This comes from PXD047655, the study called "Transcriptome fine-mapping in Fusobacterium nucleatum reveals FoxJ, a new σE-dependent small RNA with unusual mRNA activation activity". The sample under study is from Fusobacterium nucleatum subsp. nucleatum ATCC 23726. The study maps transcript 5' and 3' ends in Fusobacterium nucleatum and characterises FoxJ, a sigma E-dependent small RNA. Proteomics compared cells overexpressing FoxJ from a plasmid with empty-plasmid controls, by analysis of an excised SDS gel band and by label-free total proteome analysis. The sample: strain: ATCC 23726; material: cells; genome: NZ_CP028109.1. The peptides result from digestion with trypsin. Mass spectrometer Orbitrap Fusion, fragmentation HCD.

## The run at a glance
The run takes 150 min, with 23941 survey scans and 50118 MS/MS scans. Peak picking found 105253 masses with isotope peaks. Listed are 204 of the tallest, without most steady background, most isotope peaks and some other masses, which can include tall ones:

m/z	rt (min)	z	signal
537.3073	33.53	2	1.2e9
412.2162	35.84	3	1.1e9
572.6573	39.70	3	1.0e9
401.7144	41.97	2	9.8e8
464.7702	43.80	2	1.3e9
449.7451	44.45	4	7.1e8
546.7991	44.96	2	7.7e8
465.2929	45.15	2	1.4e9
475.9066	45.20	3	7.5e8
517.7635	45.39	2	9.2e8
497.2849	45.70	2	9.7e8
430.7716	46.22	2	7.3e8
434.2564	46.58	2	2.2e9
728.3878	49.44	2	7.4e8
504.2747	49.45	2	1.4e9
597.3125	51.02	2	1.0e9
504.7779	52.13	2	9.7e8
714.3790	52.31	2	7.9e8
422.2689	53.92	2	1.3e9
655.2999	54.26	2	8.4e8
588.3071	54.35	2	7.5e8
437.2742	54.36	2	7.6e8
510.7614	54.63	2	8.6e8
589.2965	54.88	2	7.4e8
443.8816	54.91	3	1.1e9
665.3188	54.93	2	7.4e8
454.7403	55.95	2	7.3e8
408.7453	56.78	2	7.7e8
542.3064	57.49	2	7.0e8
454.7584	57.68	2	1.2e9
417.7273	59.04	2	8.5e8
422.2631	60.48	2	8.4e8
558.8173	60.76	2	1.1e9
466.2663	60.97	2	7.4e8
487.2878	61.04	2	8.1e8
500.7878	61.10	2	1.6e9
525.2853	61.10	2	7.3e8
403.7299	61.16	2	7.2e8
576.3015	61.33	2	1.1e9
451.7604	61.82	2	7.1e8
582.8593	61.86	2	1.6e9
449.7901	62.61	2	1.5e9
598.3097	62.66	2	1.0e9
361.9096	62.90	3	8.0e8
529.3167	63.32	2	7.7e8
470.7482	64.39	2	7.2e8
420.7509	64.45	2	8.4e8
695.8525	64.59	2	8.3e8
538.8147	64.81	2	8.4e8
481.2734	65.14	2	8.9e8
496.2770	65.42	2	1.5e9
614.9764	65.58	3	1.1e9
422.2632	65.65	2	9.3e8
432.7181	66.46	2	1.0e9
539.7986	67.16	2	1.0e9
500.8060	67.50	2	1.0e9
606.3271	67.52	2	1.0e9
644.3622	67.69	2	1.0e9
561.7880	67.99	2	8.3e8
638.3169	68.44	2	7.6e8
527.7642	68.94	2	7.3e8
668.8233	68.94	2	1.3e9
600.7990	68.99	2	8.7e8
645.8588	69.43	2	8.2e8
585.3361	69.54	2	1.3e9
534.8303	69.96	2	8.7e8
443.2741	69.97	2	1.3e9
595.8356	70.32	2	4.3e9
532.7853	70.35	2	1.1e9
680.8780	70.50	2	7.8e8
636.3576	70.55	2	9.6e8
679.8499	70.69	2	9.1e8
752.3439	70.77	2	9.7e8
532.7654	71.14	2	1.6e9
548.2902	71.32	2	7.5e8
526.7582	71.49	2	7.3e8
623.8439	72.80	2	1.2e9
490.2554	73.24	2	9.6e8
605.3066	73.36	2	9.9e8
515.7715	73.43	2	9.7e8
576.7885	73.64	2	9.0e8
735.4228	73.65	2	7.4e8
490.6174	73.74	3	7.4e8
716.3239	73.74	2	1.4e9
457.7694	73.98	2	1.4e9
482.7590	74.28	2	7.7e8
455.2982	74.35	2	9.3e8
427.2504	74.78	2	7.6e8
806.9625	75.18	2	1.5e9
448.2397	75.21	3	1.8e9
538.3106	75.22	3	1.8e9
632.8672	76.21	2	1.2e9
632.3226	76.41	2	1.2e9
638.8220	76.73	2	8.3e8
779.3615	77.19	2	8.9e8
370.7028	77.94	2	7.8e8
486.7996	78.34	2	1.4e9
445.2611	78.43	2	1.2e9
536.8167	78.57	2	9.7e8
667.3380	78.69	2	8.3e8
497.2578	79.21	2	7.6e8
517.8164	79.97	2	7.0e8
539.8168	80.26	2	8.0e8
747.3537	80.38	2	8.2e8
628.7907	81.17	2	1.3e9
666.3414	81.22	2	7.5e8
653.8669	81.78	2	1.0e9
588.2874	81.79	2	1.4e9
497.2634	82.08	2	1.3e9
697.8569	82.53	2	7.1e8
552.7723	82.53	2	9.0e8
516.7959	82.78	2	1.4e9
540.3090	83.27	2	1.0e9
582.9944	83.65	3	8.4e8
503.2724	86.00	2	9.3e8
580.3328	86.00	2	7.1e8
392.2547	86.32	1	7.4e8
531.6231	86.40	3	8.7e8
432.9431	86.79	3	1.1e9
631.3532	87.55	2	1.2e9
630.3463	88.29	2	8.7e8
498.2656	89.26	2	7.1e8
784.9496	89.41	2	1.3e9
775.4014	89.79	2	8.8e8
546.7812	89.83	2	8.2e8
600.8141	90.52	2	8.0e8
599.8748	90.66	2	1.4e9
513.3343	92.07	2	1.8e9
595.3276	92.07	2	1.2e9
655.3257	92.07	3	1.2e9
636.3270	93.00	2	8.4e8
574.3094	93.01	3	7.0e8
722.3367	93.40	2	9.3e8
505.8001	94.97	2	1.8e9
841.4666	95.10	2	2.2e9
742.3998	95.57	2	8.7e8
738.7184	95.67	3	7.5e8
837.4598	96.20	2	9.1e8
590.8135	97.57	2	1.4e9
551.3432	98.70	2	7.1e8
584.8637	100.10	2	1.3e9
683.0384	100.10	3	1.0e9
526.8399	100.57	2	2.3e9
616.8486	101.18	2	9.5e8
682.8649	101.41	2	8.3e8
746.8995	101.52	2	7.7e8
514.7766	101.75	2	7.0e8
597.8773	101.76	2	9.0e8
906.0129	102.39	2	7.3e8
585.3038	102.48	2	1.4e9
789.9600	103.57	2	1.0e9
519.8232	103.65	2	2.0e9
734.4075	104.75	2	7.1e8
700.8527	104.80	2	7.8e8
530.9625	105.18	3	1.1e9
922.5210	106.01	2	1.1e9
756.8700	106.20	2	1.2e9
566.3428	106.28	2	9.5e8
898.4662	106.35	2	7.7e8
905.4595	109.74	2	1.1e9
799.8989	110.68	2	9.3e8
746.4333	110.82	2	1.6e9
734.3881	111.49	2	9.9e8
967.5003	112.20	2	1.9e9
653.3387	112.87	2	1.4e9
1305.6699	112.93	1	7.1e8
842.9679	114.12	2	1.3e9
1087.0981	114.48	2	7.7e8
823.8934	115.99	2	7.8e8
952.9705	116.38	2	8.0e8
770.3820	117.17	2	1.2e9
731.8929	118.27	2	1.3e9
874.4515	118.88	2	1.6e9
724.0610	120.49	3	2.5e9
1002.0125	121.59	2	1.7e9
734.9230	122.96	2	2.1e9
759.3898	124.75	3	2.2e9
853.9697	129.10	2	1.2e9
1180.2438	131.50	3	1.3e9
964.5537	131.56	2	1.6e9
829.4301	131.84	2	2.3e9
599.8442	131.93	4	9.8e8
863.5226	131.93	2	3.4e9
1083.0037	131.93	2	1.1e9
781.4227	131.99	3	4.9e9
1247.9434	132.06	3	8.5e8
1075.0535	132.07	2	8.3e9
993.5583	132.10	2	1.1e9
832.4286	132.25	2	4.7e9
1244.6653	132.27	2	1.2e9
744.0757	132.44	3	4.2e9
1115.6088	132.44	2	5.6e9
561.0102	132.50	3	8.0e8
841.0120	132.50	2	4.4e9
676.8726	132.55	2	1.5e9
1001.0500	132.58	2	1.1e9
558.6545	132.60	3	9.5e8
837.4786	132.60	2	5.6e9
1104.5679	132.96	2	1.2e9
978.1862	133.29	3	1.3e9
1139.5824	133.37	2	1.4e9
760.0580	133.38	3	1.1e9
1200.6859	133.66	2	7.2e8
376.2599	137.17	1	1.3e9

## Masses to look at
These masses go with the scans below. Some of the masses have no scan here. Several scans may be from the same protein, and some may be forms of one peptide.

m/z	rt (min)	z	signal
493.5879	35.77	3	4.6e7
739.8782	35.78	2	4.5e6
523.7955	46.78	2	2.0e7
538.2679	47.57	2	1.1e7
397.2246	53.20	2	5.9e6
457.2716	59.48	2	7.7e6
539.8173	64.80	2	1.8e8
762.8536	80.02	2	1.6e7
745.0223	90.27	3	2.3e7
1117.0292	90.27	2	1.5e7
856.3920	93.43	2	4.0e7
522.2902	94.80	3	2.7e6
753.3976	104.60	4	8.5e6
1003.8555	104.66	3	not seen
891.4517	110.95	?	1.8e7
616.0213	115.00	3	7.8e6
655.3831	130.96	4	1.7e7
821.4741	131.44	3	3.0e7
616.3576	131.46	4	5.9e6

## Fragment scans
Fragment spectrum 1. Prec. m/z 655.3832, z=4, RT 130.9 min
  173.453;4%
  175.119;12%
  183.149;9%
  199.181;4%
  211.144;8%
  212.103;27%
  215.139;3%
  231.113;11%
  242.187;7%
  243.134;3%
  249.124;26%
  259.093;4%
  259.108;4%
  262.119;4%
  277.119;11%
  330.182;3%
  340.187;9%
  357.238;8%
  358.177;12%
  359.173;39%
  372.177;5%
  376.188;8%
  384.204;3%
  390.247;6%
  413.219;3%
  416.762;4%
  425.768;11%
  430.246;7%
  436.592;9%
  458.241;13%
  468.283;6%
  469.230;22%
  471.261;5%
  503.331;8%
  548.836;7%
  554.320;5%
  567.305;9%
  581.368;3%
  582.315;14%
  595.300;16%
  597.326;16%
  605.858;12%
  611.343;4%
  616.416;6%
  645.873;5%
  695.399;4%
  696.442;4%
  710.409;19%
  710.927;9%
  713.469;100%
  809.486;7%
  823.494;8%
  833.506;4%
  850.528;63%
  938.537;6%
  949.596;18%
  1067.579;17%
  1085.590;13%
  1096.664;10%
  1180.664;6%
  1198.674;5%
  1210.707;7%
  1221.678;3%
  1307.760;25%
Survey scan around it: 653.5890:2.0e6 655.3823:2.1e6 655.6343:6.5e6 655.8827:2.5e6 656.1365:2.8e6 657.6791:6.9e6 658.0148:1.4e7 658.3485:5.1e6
Plausible peptides:
  EFVLKPLEEIIPNFVHPLLSKR (99%)
Peak annotations: y1 (175.119); internal PL-CO (183.149); internal PL (211.144); internal PN (212.103); internal LE-CO (215.139); internal LK (242.187); internal LE (243.134); a2 (249.124); internal EE (259.093); b2-H2O (259.108); internal NF (262.119); b2 (277.119); internal PLE (340.187); y6++ (357.238); b3-H2O (358.177); internal PNF (359.173); internal LEE (372.177); b3 (376.188); internal FVH (384.204); y3 (390.247); y7-H2O++ (416.762); y7++ (425.768); y11+++ (436.592); internal PNFV (458.241); internal KPLE (468.283); internal PLEE (469.230); b4-H2O (471.261); y4 (503.331); y9++ (548.836); internal PLEEI (582.315); internal PNFVH (595.300); y10++ (605.858); y5 (616.416); y11-NH3++ (645.873); internal PLEEII (695.399); y6-NH3 (696.442); y12++ (710.927); y6 (713.469); b7-H2O (809.486); y7-NH3 (833.506); y7 (850.528); b8-H2O (938.537); y8 (949.596); b9-H2O (1067.579); b9 (1085.590); y9 (1096.664); b10-H2O (1180.664); b10 (1198.674); y10 (1210.707); y11 (1307.760)

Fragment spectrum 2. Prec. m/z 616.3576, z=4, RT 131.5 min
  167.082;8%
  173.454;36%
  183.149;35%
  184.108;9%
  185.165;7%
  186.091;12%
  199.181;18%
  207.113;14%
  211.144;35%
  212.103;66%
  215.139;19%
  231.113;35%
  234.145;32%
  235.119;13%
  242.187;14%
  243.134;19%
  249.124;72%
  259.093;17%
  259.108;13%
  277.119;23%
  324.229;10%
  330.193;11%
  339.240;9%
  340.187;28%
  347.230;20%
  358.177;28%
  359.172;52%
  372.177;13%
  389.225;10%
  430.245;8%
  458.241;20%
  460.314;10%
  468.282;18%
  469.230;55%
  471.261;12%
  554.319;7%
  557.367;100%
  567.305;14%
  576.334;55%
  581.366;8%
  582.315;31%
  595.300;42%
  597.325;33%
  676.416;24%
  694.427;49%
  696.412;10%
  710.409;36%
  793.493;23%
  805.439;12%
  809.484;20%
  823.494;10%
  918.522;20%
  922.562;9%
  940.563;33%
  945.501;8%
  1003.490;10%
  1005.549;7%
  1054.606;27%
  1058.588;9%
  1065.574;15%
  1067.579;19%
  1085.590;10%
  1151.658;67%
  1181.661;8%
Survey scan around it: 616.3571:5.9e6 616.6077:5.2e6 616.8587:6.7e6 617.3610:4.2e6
Relative to scan 1, the neutral mass is about 156.10 Da lighter. Shared peaks include that scan's b2 and b9. Moved by the same mass: scan 1's y3 to 234.145 (y2 here), y4 to 347.230 (y3 here), y5 to 460.314 (y4 here), y6 to 557.367 (y5 here), y7 to 694.427 (y6 here).
Plausible peptides:
  EFVLKPLEEIIPNFVHPLLSK (99%)
Peak annotations: internal PL-CO (183.149); internal PN-CO (184.108); internal PL (211.144); internal PN (212.103); internal LE-CO (215.139); y2 (234.145); internal HP (235.119); internal LK (242.187); internal LE (243.134); a2 (249.124); internal EE (259.093); b2-H2O (259.108); b2 (277.119); internal IIP (324.229); internal LKP (339.240); internal PLE (340.187); y3 (347.230); b3-H2O (358.177); internal PNF (359.172); internal LEE (372.177); internal PNFV (458.241); y4 (460.314); internal KPLE (468.282); internal PLEE (469.230); b4-H2O (471.261); y5 (557.367); y10++ (576.334); internal PLEEI (582.315); internal PNFVH (595.300); y6-H2O (676.416); y6 (694.427); y18+++ (696.412); y7 (793.493); y8 (940.563); y9 (1054.606); b18++ (1058.588); b9-H2O (1067.579); b9 (1085.590); y10 (1151.658)

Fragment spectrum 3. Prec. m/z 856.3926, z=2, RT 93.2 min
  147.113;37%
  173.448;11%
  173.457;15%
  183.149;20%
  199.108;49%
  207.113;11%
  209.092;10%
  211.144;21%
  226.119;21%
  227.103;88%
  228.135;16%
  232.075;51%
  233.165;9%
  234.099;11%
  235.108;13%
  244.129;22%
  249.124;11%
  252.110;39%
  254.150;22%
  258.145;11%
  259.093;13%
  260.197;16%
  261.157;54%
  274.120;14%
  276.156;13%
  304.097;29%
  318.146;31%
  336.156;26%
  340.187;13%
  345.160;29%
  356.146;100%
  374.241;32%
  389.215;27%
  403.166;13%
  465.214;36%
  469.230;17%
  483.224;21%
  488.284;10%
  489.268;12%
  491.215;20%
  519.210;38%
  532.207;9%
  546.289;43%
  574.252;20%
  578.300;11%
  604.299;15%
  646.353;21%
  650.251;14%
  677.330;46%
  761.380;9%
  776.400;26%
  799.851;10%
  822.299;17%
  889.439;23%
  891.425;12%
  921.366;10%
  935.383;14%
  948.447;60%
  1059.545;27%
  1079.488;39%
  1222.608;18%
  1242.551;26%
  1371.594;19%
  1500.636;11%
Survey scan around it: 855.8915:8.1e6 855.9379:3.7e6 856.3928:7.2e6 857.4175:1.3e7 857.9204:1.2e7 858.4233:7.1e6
Plausible peptides: no reliable match
A peptide near this m/z would explain some peaks: IPEEYMGDVMGDLNK (2+, m/z 855.89): y1 (147.113); b2 (211.144); y2 (261.157); b3 (340.187); y3 (374.241); b4 (469.230); y4 (489.268); y5 (546.289); y6 (677.330); y7 (776.400); y8 (891.425); b8 (935.383); y9 (948.447); y10 (1079.488); y11 (1242.551); y12 (1371.594); y13 (1500.636)

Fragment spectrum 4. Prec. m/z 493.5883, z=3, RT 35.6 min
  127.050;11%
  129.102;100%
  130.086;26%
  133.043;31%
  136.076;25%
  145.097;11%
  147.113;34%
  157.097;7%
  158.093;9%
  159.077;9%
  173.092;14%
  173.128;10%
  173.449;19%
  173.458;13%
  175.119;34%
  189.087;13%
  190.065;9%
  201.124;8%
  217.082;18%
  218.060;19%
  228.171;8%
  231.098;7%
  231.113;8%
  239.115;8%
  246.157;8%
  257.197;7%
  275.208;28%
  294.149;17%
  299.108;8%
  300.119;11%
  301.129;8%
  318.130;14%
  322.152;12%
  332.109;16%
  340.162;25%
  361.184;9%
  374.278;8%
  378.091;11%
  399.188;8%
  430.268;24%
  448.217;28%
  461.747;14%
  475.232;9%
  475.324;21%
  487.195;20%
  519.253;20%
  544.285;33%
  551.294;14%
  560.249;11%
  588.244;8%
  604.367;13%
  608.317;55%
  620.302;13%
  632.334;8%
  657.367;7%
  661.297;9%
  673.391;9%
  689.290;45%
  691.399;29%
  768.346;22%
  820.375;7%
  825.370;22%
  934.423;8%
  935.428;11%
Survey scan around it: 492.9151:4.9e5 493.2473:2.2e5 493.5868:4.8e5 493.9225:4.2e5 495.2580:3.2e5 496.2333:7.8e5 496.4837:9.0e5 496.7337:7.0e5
Plausible peptides:
  TTHYGEVSETVKK (99%)
Peak annotations: y1-H2O (129.102); y1-NH3 (130.086); immonium Y (136.076); y1 (147.113); y2-H2O (257.197); y2 (275.208); internal SET-H2O (300.119); internal SET (318.130); b3-H2O (322.152); b3 (340.162); y3 (374.278); y4 (475.324); internal HYGE (487.195); b5 (560.249); y5 (604.367); a6 (661.297); y6-H2O (673.391); b6 (689.290); y6 (691.399)
Further peaks fit a co-eluting peptide: ATELKNAETASGER (3+, m/z 492.92): b2 (173.092); y1 (175.119); y3 (361.184); y4 (448.217); y5 (519.253); y6 (620.302); y9 (934.423)

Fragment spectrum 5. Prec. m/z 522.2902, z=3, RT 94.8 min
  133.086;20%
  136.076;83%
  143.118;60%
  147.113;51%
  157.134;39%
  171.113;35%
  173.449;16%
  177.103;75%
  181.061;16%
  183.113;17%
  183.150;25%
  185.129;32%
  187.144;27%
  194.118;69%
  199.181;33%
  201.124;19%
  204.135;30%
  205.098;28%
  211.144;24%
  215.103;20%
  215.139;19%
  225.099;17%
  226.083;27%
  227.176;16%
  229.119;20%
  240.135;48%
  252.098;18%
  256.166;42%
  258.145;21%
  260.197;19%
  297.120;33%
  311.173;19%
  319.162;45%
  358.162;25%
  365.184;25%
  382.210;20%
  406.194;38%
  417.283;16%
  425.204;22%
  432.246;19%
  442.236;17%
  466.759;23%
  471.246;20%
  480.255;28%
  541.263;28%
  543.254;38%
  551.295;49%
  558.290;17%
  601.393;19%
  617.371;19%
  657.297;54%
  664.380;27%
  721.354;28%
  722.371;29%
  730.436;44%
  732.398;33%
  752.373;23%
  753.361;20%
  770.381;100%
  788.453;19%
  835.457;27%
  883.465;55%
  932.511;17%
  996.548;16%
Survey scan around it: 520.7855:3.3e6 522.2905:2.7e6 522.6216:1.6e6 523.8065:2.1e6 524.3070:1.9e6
Plausible peptides:
  QNAIAALILNHSGDK (90%)
Peak annotations: y1 (147.113); b2-H2O (225.099); b2-NH3 (226.083); internal AIA (256.166); b3-NH3 (297.120); y3 (319.162); y4 (406.194); y8++ (442.236); b5-H2O (480.255); y5 (543.254); b6-H2O (551.295); y6 (657.297); b7-H2O (664.380); y7-H2O (752.373); y7-NH3 (753.361); y7 (770.381); y8 (883.465); y9 (996.548)

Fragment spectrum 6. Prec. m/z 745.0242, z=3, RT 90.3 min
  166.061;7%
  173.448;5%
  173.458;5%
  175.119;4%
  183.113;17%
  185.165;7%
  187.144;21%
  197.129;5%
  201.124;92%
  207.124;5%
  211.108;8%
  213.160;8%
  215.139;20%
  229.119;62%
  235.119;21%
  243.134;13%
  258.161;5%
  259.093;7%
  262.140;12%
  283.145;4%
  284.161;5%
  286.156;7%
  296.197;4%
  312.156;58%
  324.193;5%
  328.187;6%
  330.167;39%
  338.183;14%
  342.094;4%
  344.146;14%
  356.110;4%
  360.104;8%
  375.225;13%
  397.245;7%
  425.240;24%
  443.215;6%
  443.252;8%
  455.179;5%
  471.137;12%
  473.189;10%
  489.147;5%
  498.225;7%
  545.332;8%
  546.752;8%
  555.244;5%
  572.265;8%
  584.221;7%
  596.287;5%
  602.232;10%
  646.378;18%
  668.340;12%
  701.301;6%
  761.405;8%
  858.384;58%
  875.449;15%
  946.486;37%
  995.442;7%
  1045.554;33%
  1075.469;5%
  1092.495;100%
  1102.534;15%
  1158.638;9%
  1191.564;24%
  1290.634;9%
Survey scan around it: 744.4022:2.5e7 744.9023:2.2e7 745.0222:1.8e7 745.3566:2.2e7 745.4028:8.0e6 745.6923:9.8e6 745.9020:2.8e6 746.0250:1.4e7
Plausible peptides:
  EVIEEDDLVVPHPYMEYR (90%)
Peak annotations: y1 (175.119); internal VI-CO (185.165); internal VP (197.129); a2 (201.124); internal PH-CO (207.124); b2-H2O (211.108); internal VI (213.160); internal IE-CO (215.139); b2 (229.119); internal PH (235.119); internal IE (243.134); internal EE (259.093); internal VVP (296.197); b3-H2O (324.193); internal DLV (328.187); y2 (338.183); internal EDD-H2O (342.094); internal DDL (344.146); internal EDD (360.104); internal DDLV (443.215); internal EDDL (473.189); internal EEDD (489.147); y7++ (498.225); y8++ (546.752); y9++ (596.287); y6 (858.384); y7 (995.442); y8-NH3 (1075.469); y8 (1092.495); y9 (1191.564); y10 (1290.634)
Further peaks fit a co-eluting peptide: DLTIVANDTGLIDK (2+, m/z 744.40): y2 (262.140); b3 (330.167); y3 (375.225); b4 (443.252); y5 (545.332); y6 (646.378); y7 (761.405); y8 (875.449); y9 (946.486); y10 (1045.554); y11 (1158.638)

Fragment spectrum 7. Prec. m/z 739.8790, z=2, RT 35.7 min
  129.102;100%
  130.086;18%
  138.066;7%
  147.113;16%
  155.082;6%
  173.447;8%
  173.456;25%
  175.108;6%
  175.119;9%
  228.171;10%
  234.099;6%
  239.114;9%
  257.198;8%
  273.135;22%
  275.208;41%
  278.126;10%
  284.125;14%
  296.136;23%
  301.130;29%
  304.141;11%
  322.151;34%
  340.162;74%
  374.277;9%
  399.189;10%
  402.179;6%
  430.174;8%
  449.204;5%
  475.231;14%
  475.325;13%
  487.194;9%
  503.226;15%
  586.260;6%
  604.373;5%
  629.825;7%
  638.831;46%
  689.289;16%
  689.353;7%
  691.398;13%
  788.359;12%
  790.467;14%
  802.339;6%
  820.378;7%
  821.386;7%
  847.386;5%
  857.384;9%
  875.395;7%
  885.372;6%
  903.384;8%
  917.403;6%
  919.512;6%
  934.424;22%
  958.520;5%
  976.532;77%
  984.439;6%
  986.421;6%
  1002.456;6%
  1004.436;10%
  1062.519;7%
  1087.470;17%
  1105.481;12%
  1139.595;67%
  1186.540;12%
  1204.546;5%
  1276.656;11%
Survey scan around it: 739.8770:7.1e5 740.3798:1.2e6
The same neutral mass as scan 4, at another charge and at about the same time. The peaks in common include scan 4's b3, b6, y1, y2, y3, y4, y5 and y6.
Plausible peptides:
  TTHYGEVSETVKK (99%)
Peak annotations: y1-H2O (129.102); y1-NH3 (130.086); y1 (147.113); a2 (175.108); internal VK (228.171); internal TH (239.114); y2-H2O (257.198); internal HY-CO (273.135); y2 (275.208); internal HY (301.130); b3-H2O (322.151); b3 (340.162); y3 (374.277); internal THY (402.179); internal YGEV (449.204); a4 (475.231); y4 (475.325); internal HYGE (487.194); b4 (503.226); y5 (604.373); y11-H2O++ (629.825); y11++ (638.831); b6 (689.289); y12++ (689.353); y6 (691.398); b7 (788.359); y7 (790.467); b8-H2O (857.384); b8 (875.395); y8 (919.512); y9-H2O (958.520); y9 (976.532); b9-H2O (986.421); b9 (1004.436); b10-H2O (1087.470); b10 (1105.481); y10 (1139.595); b11-H2O (1186.540); b11 (1204.546); y11 (1276.656)

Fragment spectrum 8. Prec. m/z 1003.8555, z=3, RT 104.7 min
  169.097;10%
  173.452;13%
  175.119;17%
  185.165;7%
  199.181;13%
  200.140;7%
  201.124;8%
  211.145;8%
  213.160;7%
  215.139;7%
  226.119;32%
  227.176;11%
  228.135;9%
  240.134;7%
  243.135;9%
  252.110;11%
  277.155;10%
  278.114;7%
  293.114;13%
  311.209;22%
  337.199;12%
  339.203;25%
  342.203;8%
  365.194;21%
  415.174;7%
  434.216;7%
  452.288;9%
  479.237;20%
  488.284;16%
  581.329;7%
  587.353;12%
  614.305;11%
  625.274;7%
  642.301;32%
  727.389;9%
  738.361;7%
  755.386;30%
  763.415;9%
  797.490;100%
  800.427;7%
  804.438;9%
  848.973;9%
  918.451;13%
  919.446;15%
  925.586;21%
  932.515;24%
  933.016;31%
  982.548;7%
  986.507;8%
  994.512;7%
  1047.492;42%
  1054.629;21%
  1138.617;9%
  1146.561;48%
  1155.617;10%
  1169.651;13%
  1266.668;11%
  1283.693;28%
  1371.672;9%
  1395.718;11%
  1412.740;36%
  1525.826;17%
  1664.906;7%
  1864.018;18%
Plausible peptides:
  AGVHNYIYEVPAGLIENDEKPIVALER (90%)
Peak annotations: internal PA (169.097); y1 (175.119); internal IV-CO (185.165); internal LI-CO (199.181); a3 (200.140); internal PI (211.145); internal IV (213.160); internal IE-CO (215.139); internal PAG (226.119); internal LI (227.176); b3 (228.135); internal IE (243.135); internal HN (252.110); internal YI (277.155); internal NY (278.114); internal YE (293.114); a4 (337.199); internal PAGL (339.203); b4 (365.194); internal HNY (415.174); internal PAGLI (452.288); b5 (479.237); y4 (488.284); internal PAGLIE (581.329); y5 (587.353); a6 (614.305); b6-NH3 (625.274); b6 (642.301); a7 (727.389); b7-NH3 (738.361); b7 (755.386); y13++ (763.415); y7 (797.490); b8 (918.451); y8 (925.586); y17++ (932.515); y17++ 13C (933.016); b9 (1047.492); y9 (1054.629); b10 (1146.561); y10 (1169.651); y11-NH3 (1266.668); y11 (1283.693); b13 (1371.672); y12-NH3 (1395.718); y12 (1412.740); y13 (1525.826); y17 (1864.018)

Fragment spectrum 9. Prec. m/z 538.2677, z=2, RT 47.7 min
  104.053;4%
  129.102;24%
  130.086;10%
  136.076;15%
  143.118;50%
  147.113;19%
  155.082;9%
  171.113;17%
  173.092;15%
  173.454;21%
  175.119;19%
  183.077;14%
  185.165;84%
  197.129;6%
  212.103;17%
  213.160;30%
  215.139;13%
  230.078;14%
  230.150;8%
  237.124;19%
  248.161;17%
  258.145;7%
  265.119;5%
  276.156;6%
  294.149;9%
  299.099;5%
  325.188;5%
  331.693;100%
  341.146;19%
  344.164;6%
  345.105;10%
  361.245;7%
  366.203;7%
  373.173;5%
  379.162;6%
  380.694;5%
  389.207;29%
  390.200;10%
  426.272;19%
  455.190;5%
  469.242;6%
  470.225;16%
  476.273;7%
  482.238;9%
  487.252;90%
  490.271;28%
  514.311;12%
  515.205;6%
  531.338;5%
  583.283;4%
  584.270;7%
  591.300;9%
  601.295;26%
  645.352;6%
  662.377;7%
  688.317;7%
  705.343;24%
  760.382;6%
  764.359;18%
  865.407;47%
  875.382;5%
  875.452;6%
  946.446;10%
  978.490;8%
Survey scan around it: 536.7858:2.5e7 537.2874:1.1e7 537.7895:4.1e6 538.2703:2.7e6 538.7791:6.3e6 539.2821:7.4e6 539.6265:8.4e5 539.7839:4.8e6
Plausible peptides:
  EAGLNDDITK (90%)
Peak annotations: y1-H2O (129.102); y1-NH3 (130.086); y1 (147.113); a2 (173.092); b2-H2O (183.077); y2-H2O (230.150); y2 (248.161); y3 (361.245); y4 (476.273); y5 (591.300); y6-NH3 (688.317); y6 (705.343); y8 (875.452)

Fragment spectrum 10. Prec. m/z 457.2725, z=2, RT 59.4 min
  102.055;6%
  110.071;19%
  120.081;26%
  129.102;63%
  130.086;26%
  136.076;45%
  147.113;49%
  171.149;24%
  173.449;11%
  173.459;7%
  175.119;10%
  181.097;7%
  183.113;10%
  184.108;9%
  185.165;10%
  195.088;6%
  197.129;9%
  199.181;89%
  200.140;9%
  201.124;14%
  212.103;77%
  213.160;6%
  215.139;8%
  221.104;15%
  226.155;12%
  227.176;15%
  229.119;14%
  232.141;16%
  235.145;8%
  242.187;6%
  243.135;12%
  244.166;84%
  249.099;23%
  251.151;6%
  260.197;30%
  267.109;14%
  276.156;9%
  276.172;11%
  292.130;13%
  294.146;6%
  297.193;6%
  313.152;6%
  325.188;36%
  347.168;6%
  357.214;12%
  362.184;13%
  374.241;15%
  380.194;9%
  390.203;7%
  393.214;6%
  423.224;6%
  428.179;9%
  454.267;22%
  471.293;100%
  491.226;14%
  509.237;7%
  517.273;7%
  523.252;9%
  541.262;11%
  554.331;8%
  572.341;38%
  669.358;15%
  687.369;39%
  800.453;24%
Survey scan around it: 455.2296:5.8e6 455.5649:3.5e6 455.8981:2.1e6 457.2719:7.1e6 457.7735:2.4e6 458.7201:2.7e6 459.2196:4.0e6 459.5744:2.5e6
Plausible peptides:
  ILDTPNLK (99%)
Peak annotations: y1-H2O (129.102); y1-NH3 (130.086); y1 (147.113); a2 (199.181); b2 (227.176); y2-H2O (242.187); y2 (260.197); internal TPN (313.152); internal PNL (325.188); y3-NH3 (357.214); y3 (374.241); internal DTPN (428.179); y4-NH3 (454.267); y4 (471.293); y5-H2O (554.331); y5 (572.341); y6-H2O (669.358); y6 (687.369); y7 (800.453)

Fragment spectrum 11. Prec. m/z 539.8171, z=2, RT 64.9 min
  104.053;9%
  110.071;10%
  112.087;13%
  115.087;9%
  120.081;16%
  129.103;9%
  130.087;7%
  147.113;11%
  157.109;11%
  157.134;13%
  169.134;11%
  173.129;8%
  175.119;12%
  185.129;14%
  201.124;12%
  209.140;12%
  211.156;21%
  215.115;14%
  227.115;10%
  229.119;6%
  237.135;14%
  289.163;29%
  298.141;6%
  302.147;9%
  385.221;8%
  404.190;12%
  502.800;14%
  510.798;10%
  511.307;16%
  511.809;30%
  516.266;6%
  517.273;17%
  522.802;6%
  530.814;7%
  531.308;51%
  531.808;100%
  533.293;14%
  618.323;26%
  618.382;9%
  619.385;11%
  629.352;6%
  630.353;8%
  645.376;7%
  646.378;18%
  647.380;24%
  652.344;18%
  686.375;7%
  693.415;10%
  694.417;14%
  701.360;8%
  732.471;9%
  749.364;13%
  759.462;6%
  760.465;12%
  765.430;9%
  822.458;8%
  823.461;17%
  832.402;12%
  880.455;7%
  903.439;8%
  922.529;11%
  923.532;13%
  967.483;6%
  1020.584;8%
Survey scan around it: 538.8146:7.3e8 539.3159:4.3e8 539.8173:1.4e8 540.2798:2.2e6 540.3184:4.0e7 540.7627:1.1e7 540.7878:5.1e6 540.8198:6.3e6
Plausible peptides:
  RIYITE[Carbamidomethyl]VK (75%)
Peak annotations: immonium R-NH3 (112.087); y1-H2O (129.103); y1-NH3 (130.087); y1 (147.113); y4-NH3 (516.266); parent-H2O++ (530.814); parent-NH3++ (531.308); y4 (533.293); y5-NH3 (629.352); y5 (646.378); y7 (922.529)

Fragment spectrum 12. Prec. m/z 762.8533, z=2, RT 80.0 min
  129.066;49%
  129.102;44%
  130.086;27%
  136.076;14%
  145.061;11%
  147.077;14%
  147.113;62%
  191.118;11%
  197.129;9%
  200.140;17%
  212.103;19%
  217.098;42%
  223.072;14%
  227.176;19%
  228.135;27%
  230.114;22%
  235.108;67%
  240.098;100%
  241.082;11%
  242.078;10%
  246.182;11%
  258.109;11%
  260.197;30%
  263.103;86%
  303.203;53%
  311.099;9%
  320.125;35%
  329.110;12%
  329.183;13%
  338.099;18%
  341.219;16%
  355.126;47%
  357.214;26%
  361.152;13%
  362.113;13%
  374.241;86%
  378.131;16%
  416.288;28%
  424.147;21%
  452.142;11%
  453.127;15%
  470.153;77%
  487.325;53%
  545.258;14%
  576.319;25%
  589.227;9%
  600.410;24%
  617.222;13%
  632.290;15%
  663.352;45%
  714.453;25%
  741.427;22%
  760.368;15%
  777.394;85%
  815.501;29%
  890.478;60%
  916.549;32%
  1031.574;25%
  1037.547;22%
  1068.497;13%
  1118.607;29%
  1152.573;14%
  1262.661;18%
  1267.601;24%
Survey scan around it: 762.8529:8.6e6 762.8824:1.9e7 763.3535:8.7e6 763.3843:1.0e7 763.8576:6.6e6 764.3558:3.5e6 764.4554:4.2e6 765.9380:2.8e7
Plausible peptides:
  EQDDFLNSC[Carbamidomethyl]IGVK (99%)
Peak annotations: y1-H2O (129.102); y1-NH3 (130.086); y1 (147.113); internal LN-CO (200.140); internal LN (228.135); a2 (230.114); b2-H2O (240.098); b2-NH3 (241.082); y2 (246.182); b2 (258.109); y3 (303.203); b3-H2O (355.126); internal SC[Carbamidomethyl]I (361.152); internal NSC[Carbamidomethyl] (362.113); internal DDF (378.131); y4 (416.288); b4-H2O (470.153); y5 (576.319); b5-H2O (617.222); y6 (663.352); y7-NH3 (760.368); y7 (777.394); y8 (890.478); y9 (1037.547); y10 (1152.573); y11 (1267.601)
Further peaks fit a co-eluting peptide: FDGSSDTTNLINLK (2+, m/z 762.88): y2 (260.197); b2 (263.103); b3 (320.125); y3 (374.241); y4 (487.325); y5 (600.410); y6 (714.453); y7 (815.501); y8 (916.549); y9 (1031.574); y10 (1118.607); y12 (1262.661)

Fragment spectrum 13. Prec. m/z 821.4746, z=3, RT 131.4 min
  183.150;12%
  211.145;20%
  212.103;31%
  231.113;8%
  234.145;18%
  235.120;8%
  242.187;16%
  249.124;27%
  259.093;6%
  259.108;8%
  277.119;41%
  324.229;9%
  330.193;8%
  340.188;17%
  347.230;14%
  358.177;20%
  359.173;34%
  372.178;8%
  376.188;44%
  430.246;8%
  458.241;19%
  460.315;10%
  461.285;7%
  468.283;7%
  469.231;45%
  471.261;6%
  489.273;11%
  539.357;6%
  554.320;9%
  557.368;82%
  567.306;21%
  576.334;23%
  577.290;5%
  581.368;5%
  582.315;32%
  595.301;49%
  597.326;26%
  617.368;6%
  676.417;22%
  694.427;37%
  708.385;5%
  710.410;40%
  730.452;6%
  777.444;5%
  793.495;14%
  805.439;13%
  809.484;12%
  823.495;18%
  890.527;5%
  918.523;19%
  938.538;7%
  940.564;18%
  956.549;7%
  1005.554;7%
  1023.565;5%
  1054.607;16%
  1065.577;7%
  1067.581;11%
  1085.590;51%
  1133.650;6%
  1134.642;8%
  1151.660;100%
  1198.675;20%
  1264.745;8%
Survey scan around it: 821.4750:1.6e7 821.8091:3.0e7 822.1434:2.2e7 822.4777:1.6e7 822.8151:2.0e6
Same neutral mass as scan 2, in a different charge state and at about the same time. The peaks in common include that scan's y4, y5, y6, y7, y8, y9, y10 and y10++.
Plausible peptides:
  EFVLKPLEEIIPNFVHPLLSK (99%)
Peak annotations: internal PL-CO (183.150); internal PL (211.145); internal PN (212.103); y2 (234.145); internal HP (235.120); internal LK (242.187); a2 (249.124); internal EE (259.093); b2-H2O (259.108); b2 (277.119); internal IIP (324.229); internal PLE (340.188); y3 (347.230); b3-H2O (358.177); internal PNF (359.173); internal LEE (372.178); b3 (376.188); internal PNFV (458.241); y4 (460.315); internal KPLE (468.283); internal PLEE (469.231); b4-H2O (471.261); b4 (489.273); y5-H2O (539.357); y5 (557.368); y10++ (576.334); internal PLEEI (582.315); internal PNFVH (595.301); b5 (617.368); y6-H2O (676.417); y6 (694.427); y7 (793.495); b8-H2O (938.538); y8 (940.564); b8 (956.549); y9 (1054.607); b9-H2O (1067.581); b9 (1085.590); y10-H2O (1133.650); y10-NH3 (1134.642); y10 (1151.660); b10 (1198.675); y11 (1264.745)

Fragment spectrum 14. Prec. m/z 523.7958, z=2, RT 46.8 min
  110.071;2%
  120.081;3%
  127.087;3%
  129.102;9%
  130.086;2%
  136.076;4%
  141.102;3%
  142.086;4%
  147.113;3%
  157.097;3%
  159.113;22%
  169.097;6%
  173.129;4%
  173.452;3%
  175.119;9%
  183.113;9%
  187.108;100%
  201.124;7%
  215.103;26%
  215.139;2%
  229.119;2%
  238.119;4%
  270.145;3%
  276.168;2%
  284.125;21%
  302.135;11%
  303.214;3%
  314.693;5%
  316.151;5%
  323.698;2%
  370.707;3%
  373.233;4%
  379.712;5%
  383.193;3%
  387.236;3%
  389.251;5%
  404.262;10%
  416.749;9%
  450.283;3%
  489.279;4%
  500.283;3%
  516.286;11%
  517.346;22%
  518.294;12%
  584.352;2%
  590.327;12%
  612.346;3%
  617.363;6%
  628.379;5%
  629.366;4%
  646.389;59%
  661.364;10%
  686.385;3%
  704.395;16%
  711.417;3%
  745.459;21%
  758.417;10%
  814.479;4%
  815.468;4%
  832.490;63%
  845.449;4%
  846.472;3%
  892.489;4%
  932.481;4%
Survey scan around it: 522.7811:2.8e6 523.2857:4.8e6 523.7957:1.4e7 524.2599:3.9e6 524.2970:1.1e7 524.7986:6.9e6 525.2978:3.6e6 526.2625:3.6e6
Plausible peptides:
  DVSVEITRK (99%)
Peak annotations: y1-H2O (129.102); y1-NH3 (130.086); y1 (147.113); a2 (187.108); b2 (215.103); internal IT (215.139); internal VE (229.119); b3-H2O (284.125); b3 (302.135); y2 (303.214); y5-H2O++ (314.693); internal SVE (316.151); y5++ (323.698); y6++ (373.233); b4-H2O (383.193); y3-NH3 (387.236); y3 (404.262); y7++ (416.749); internal EITR (500.283); y4 (517.346); y5-H2O (628.379); y5-NH3 (629.366); y5 (646.389); y6 (745.459); y7-H2O (814.479); y7-NH3 (815.468); y7 (832.490)
Further peaks fit a co-eluting peptide: LSSPATLNSR (2+, m/z 523.29): y1 (175.119); b2 (201.124); y4 (489.279); y5 (590.327); y6 (661.364); y7 (758.417); y8 (845.449); y9 (932.481)

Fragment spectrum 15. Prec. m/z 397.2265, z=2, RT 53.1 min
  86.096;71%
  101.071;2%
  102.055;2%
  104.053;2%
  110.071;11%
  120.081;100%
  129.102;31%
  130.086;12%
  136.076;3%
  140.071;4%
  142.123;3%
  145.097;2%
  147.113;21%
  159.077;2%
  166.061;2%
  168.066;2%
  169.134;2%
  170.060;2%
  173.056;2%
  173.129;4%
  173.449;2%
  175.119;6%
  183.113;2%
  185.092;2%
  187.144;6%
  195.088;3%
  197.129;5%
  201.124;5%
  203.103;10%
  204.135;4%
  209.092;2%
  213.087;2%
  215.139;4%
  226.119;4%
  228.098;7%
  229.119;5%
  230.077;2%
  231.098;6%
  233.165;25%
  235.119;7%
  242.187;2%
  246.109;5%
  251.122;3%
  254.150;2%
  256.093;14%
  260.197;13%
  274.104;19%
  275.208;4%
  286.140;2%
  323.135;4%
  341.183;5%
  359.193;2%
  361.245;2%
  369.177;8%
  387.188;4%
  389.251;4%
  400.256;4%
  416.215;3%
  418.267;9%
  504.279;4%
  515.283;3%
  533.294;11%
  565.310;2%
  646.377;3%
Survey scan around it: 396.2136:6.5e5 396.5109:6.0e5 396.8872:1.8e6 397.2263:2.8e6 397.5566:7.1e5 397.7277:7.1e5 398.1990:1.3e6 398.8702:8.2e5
Plausible peptides:
  FIDGTIK (99%)
Peak annotations: immonium L/I (86.096); immonium F (120.081); y1-H2O (129.102); y1-NH3 (130.086); y1 (147.113); internal GT (159.077); internal DG (173.056); internal TI-CO (187.144); internal TI-H2O (197.129); y4-NH3++ (201.124); internal TI (215.139); internal ID (229.119); a2 (233.165); y2-H2O (242.187); internal DGT-H2O (256.093); y2 (260.197); internal DGT (274.104); internal IDG (286.140); y3 (361.245); internal IDGT (387.188); y4-H2O (400.256); y4 (418.267); y5-H2O (515.283); y5 (533.294); y6 (646.377)

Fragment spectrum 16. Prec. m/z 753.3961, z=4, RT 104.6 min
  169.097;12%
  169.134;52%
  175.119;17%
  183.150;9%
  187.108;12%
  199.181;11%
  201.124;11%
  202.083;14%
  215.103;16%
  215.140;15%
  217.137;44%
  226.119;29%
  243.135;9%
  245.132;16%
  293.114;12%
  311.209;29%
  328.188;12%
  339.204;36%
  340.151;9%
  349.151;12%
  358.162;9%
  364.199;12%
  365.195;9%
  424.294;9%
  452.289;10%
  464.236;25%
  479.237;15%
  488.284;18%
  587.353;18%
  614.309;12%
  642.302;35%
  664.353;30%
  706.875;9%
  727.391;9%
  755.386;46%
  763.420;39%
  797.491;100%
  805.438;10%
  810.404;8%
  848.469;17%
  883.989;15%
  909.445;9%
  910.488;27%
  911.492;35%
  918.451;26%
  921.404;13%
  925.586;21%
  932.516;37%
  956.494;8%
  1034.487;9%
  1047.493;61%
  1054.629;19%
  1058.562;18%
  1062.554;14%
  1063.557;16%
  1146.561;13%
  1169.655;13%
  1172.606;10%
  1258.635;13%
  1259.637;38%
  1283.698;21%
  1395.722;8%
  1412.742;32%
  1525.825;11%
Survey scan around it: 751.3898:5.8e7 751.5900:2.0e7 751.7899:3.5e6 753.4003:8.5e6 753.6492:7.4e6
Plausible peptides:
  AGVHNYIYEVPAGLIENDEKPIVALER isolated at M+1 (99%)
Peak annotations: internal PA (169.097); y1 (175.119); internal IE-CO (215.140); internal PAG (226.119); internal IE (243.135); internal YE (293.114); internal PAGL (339.204); b4 (365.195); internal PAGLI (452.289); b5 (479.237); y4 (488.284); y5 (587.353); a6 (614.309); b6 (642.302); y12++ (706.875); a7 (727.391); b7 (755.386); y13++ (763.420); y7 (797.491); y15++ (848.469); y16++ (883.989); b8 (918.451); y8 (925.586); y17++ (932.516); b19-NH3++ (1034.487); b9 (1047.493); y9 (1054.629); b10 (1146.561); y10 (1169.655); y11 (1283.698); y12-NH3 (1395.722); y12 (1412.742); y13 (1525.825)

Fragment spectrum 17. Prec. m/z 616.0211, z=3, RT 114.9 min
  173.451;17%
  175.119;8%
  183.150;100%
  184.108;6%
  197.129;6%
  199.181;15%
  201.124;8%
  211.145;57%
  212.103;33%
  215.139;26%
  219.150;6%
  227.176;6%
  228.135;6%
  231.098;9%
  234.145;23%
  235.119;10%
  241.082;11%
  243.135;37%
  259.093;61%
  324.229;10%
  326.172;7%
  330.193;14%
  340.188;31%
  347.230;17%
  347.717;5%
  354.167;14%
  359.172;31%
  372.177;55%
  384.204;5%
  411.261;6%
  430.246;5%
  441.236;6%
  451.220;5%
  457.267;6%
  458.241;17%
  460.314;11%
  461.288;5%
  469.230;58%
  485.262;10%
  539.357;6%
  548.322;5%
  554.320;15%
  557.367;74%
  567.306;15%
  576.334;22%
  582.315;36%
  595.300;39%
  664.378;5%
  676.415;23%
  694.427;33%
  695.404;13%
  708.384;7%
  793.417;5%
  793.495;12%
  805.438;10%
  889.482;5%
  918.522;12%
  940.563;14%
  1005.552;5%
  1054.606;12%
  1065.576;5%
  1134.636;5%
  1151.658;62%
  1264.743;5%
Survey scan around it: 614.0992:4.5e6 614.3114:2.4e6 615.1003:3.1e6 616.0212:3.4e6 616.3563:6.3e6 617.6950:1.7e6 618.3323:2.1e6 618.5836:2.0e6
Against scan 2, the neutral mass is about 616.36 Da lighter. Recurring here: that scan's y4, y5, y6, y7, y8, y9, y10 and y10++. Shifted by that mass: that scan's b9 to 469.230 (b4 here).
Plausible peptides:
  PLEEIIPNFVHPLLSK (99%)
Peak annotations: a2 (183.150); internal PN-CO (184.108); internal II-CO (199.181); internal LS (201.124); b2 (211.145); internal PN (212.103); internal LE-CO (215.139); internal II (227.176); internal EE-CO (231.098); y2 (234.145); internal HP (235.119); internal EE-H2O (241.082); internal LE (243.135); internal EE (259.093); internal IIP (324.229); b3 (340.188); y3 (347.230); y6++ (347.717); internal LEE-H2O (354.167); internal PNF (359.172); internal LEE (372.177); internal FVH (384.204); internal PLLS (411.261); a4 (441.236); b4-H2O (451.220); internal PNFV (458.241); y4 (460.314); internal HPLL (461.288); b4 (469.230); internal LEEI (485.262); y5-H2O (539.357); a5 (554.320); y5 (557.367); y10++ (576.334); b5 (582.315); internal PNFVH (595.300); y6-H2O (676.415); y6 (694.427); b6 (695.404); y7 (793.495); y8 (940.563); y9 (1054.606); y10 (1151.658); y11 (1264.743)

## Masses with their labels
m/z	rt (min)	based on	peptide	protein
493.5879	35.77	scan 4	TTHYGEVSETVKK	folK
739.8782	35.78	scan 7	TTHYGEVSETVKK	folK
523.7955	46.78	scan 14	DVSVEITRK	folK
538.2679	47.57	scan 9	EAGLNDDITK	folK
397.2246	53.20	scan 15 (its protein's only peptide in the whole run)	FIDGTIK	Putative ATP synthase F0, A subunit (D5RE02) (rests on one peptide)
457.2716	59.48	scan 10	ILDTPNLK	Hydrolase, NUDIX family (D5RBJ2)
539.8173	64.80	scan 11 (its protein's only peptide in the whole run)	RIYITE[Carbamidomethyl]VK (uncertain)	Uncharacterized protein (A0A323TVF1), if the peptide is right (rests on one peptide)
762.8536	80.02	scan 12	EQDDFLNSC[Carbamidomethyl]IGVK	folK
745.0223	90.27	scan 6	EVIEEDDLVVPHPYMEYR	folK
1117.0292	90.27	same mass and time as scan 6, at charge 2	EVIEEDDLVVPHPYMEYR	folK
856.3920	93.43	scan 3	unknown	-
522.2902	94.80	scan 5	QNAIAALILNHSGDK	Hydrolase, NUDIX family (D5RBJ2)
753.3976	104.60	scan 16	AGVHNYIYEVPAGLIENDEKPIVALER isolated at M+1	Hydrolase, NUDIX family (D5RBJ2)
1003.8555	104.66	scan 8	AGVHNYIYEVPAGLIENDEKPIVALER	Hydrolase, NUDIX family (D5RBJ2)
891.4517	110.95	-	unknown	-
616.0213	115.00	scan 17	PLEEIIPNFVHPLLSK	folK
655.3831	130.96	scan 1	EFVLKPLEEIIPNFVHPLLSKR	folK
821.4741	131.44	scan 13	EFVLKPLEEIIPNFVHPLLSK	folK
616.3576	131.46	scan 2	EFVLKPLEEIIPNFVHPLLSK	folK

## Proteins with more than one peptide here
- Scans 1, 2, 4, 6, 7, 9, 12, 13, 14 and 17: 8 peptides of Bifunctional folate synthesis protein (folK, D5RF45). These scans cover residues 40-62, 110-118, 168-180 and 222-261 of its 274 residues.
- Scans 5, 8, 10 and 16: 3 peptides of Hydrolase, NUDIX family (HMPREF0397_0577, D5RBJ2). These scans cover residues 3-10, 32-46 and 55-81 of its 171 residues.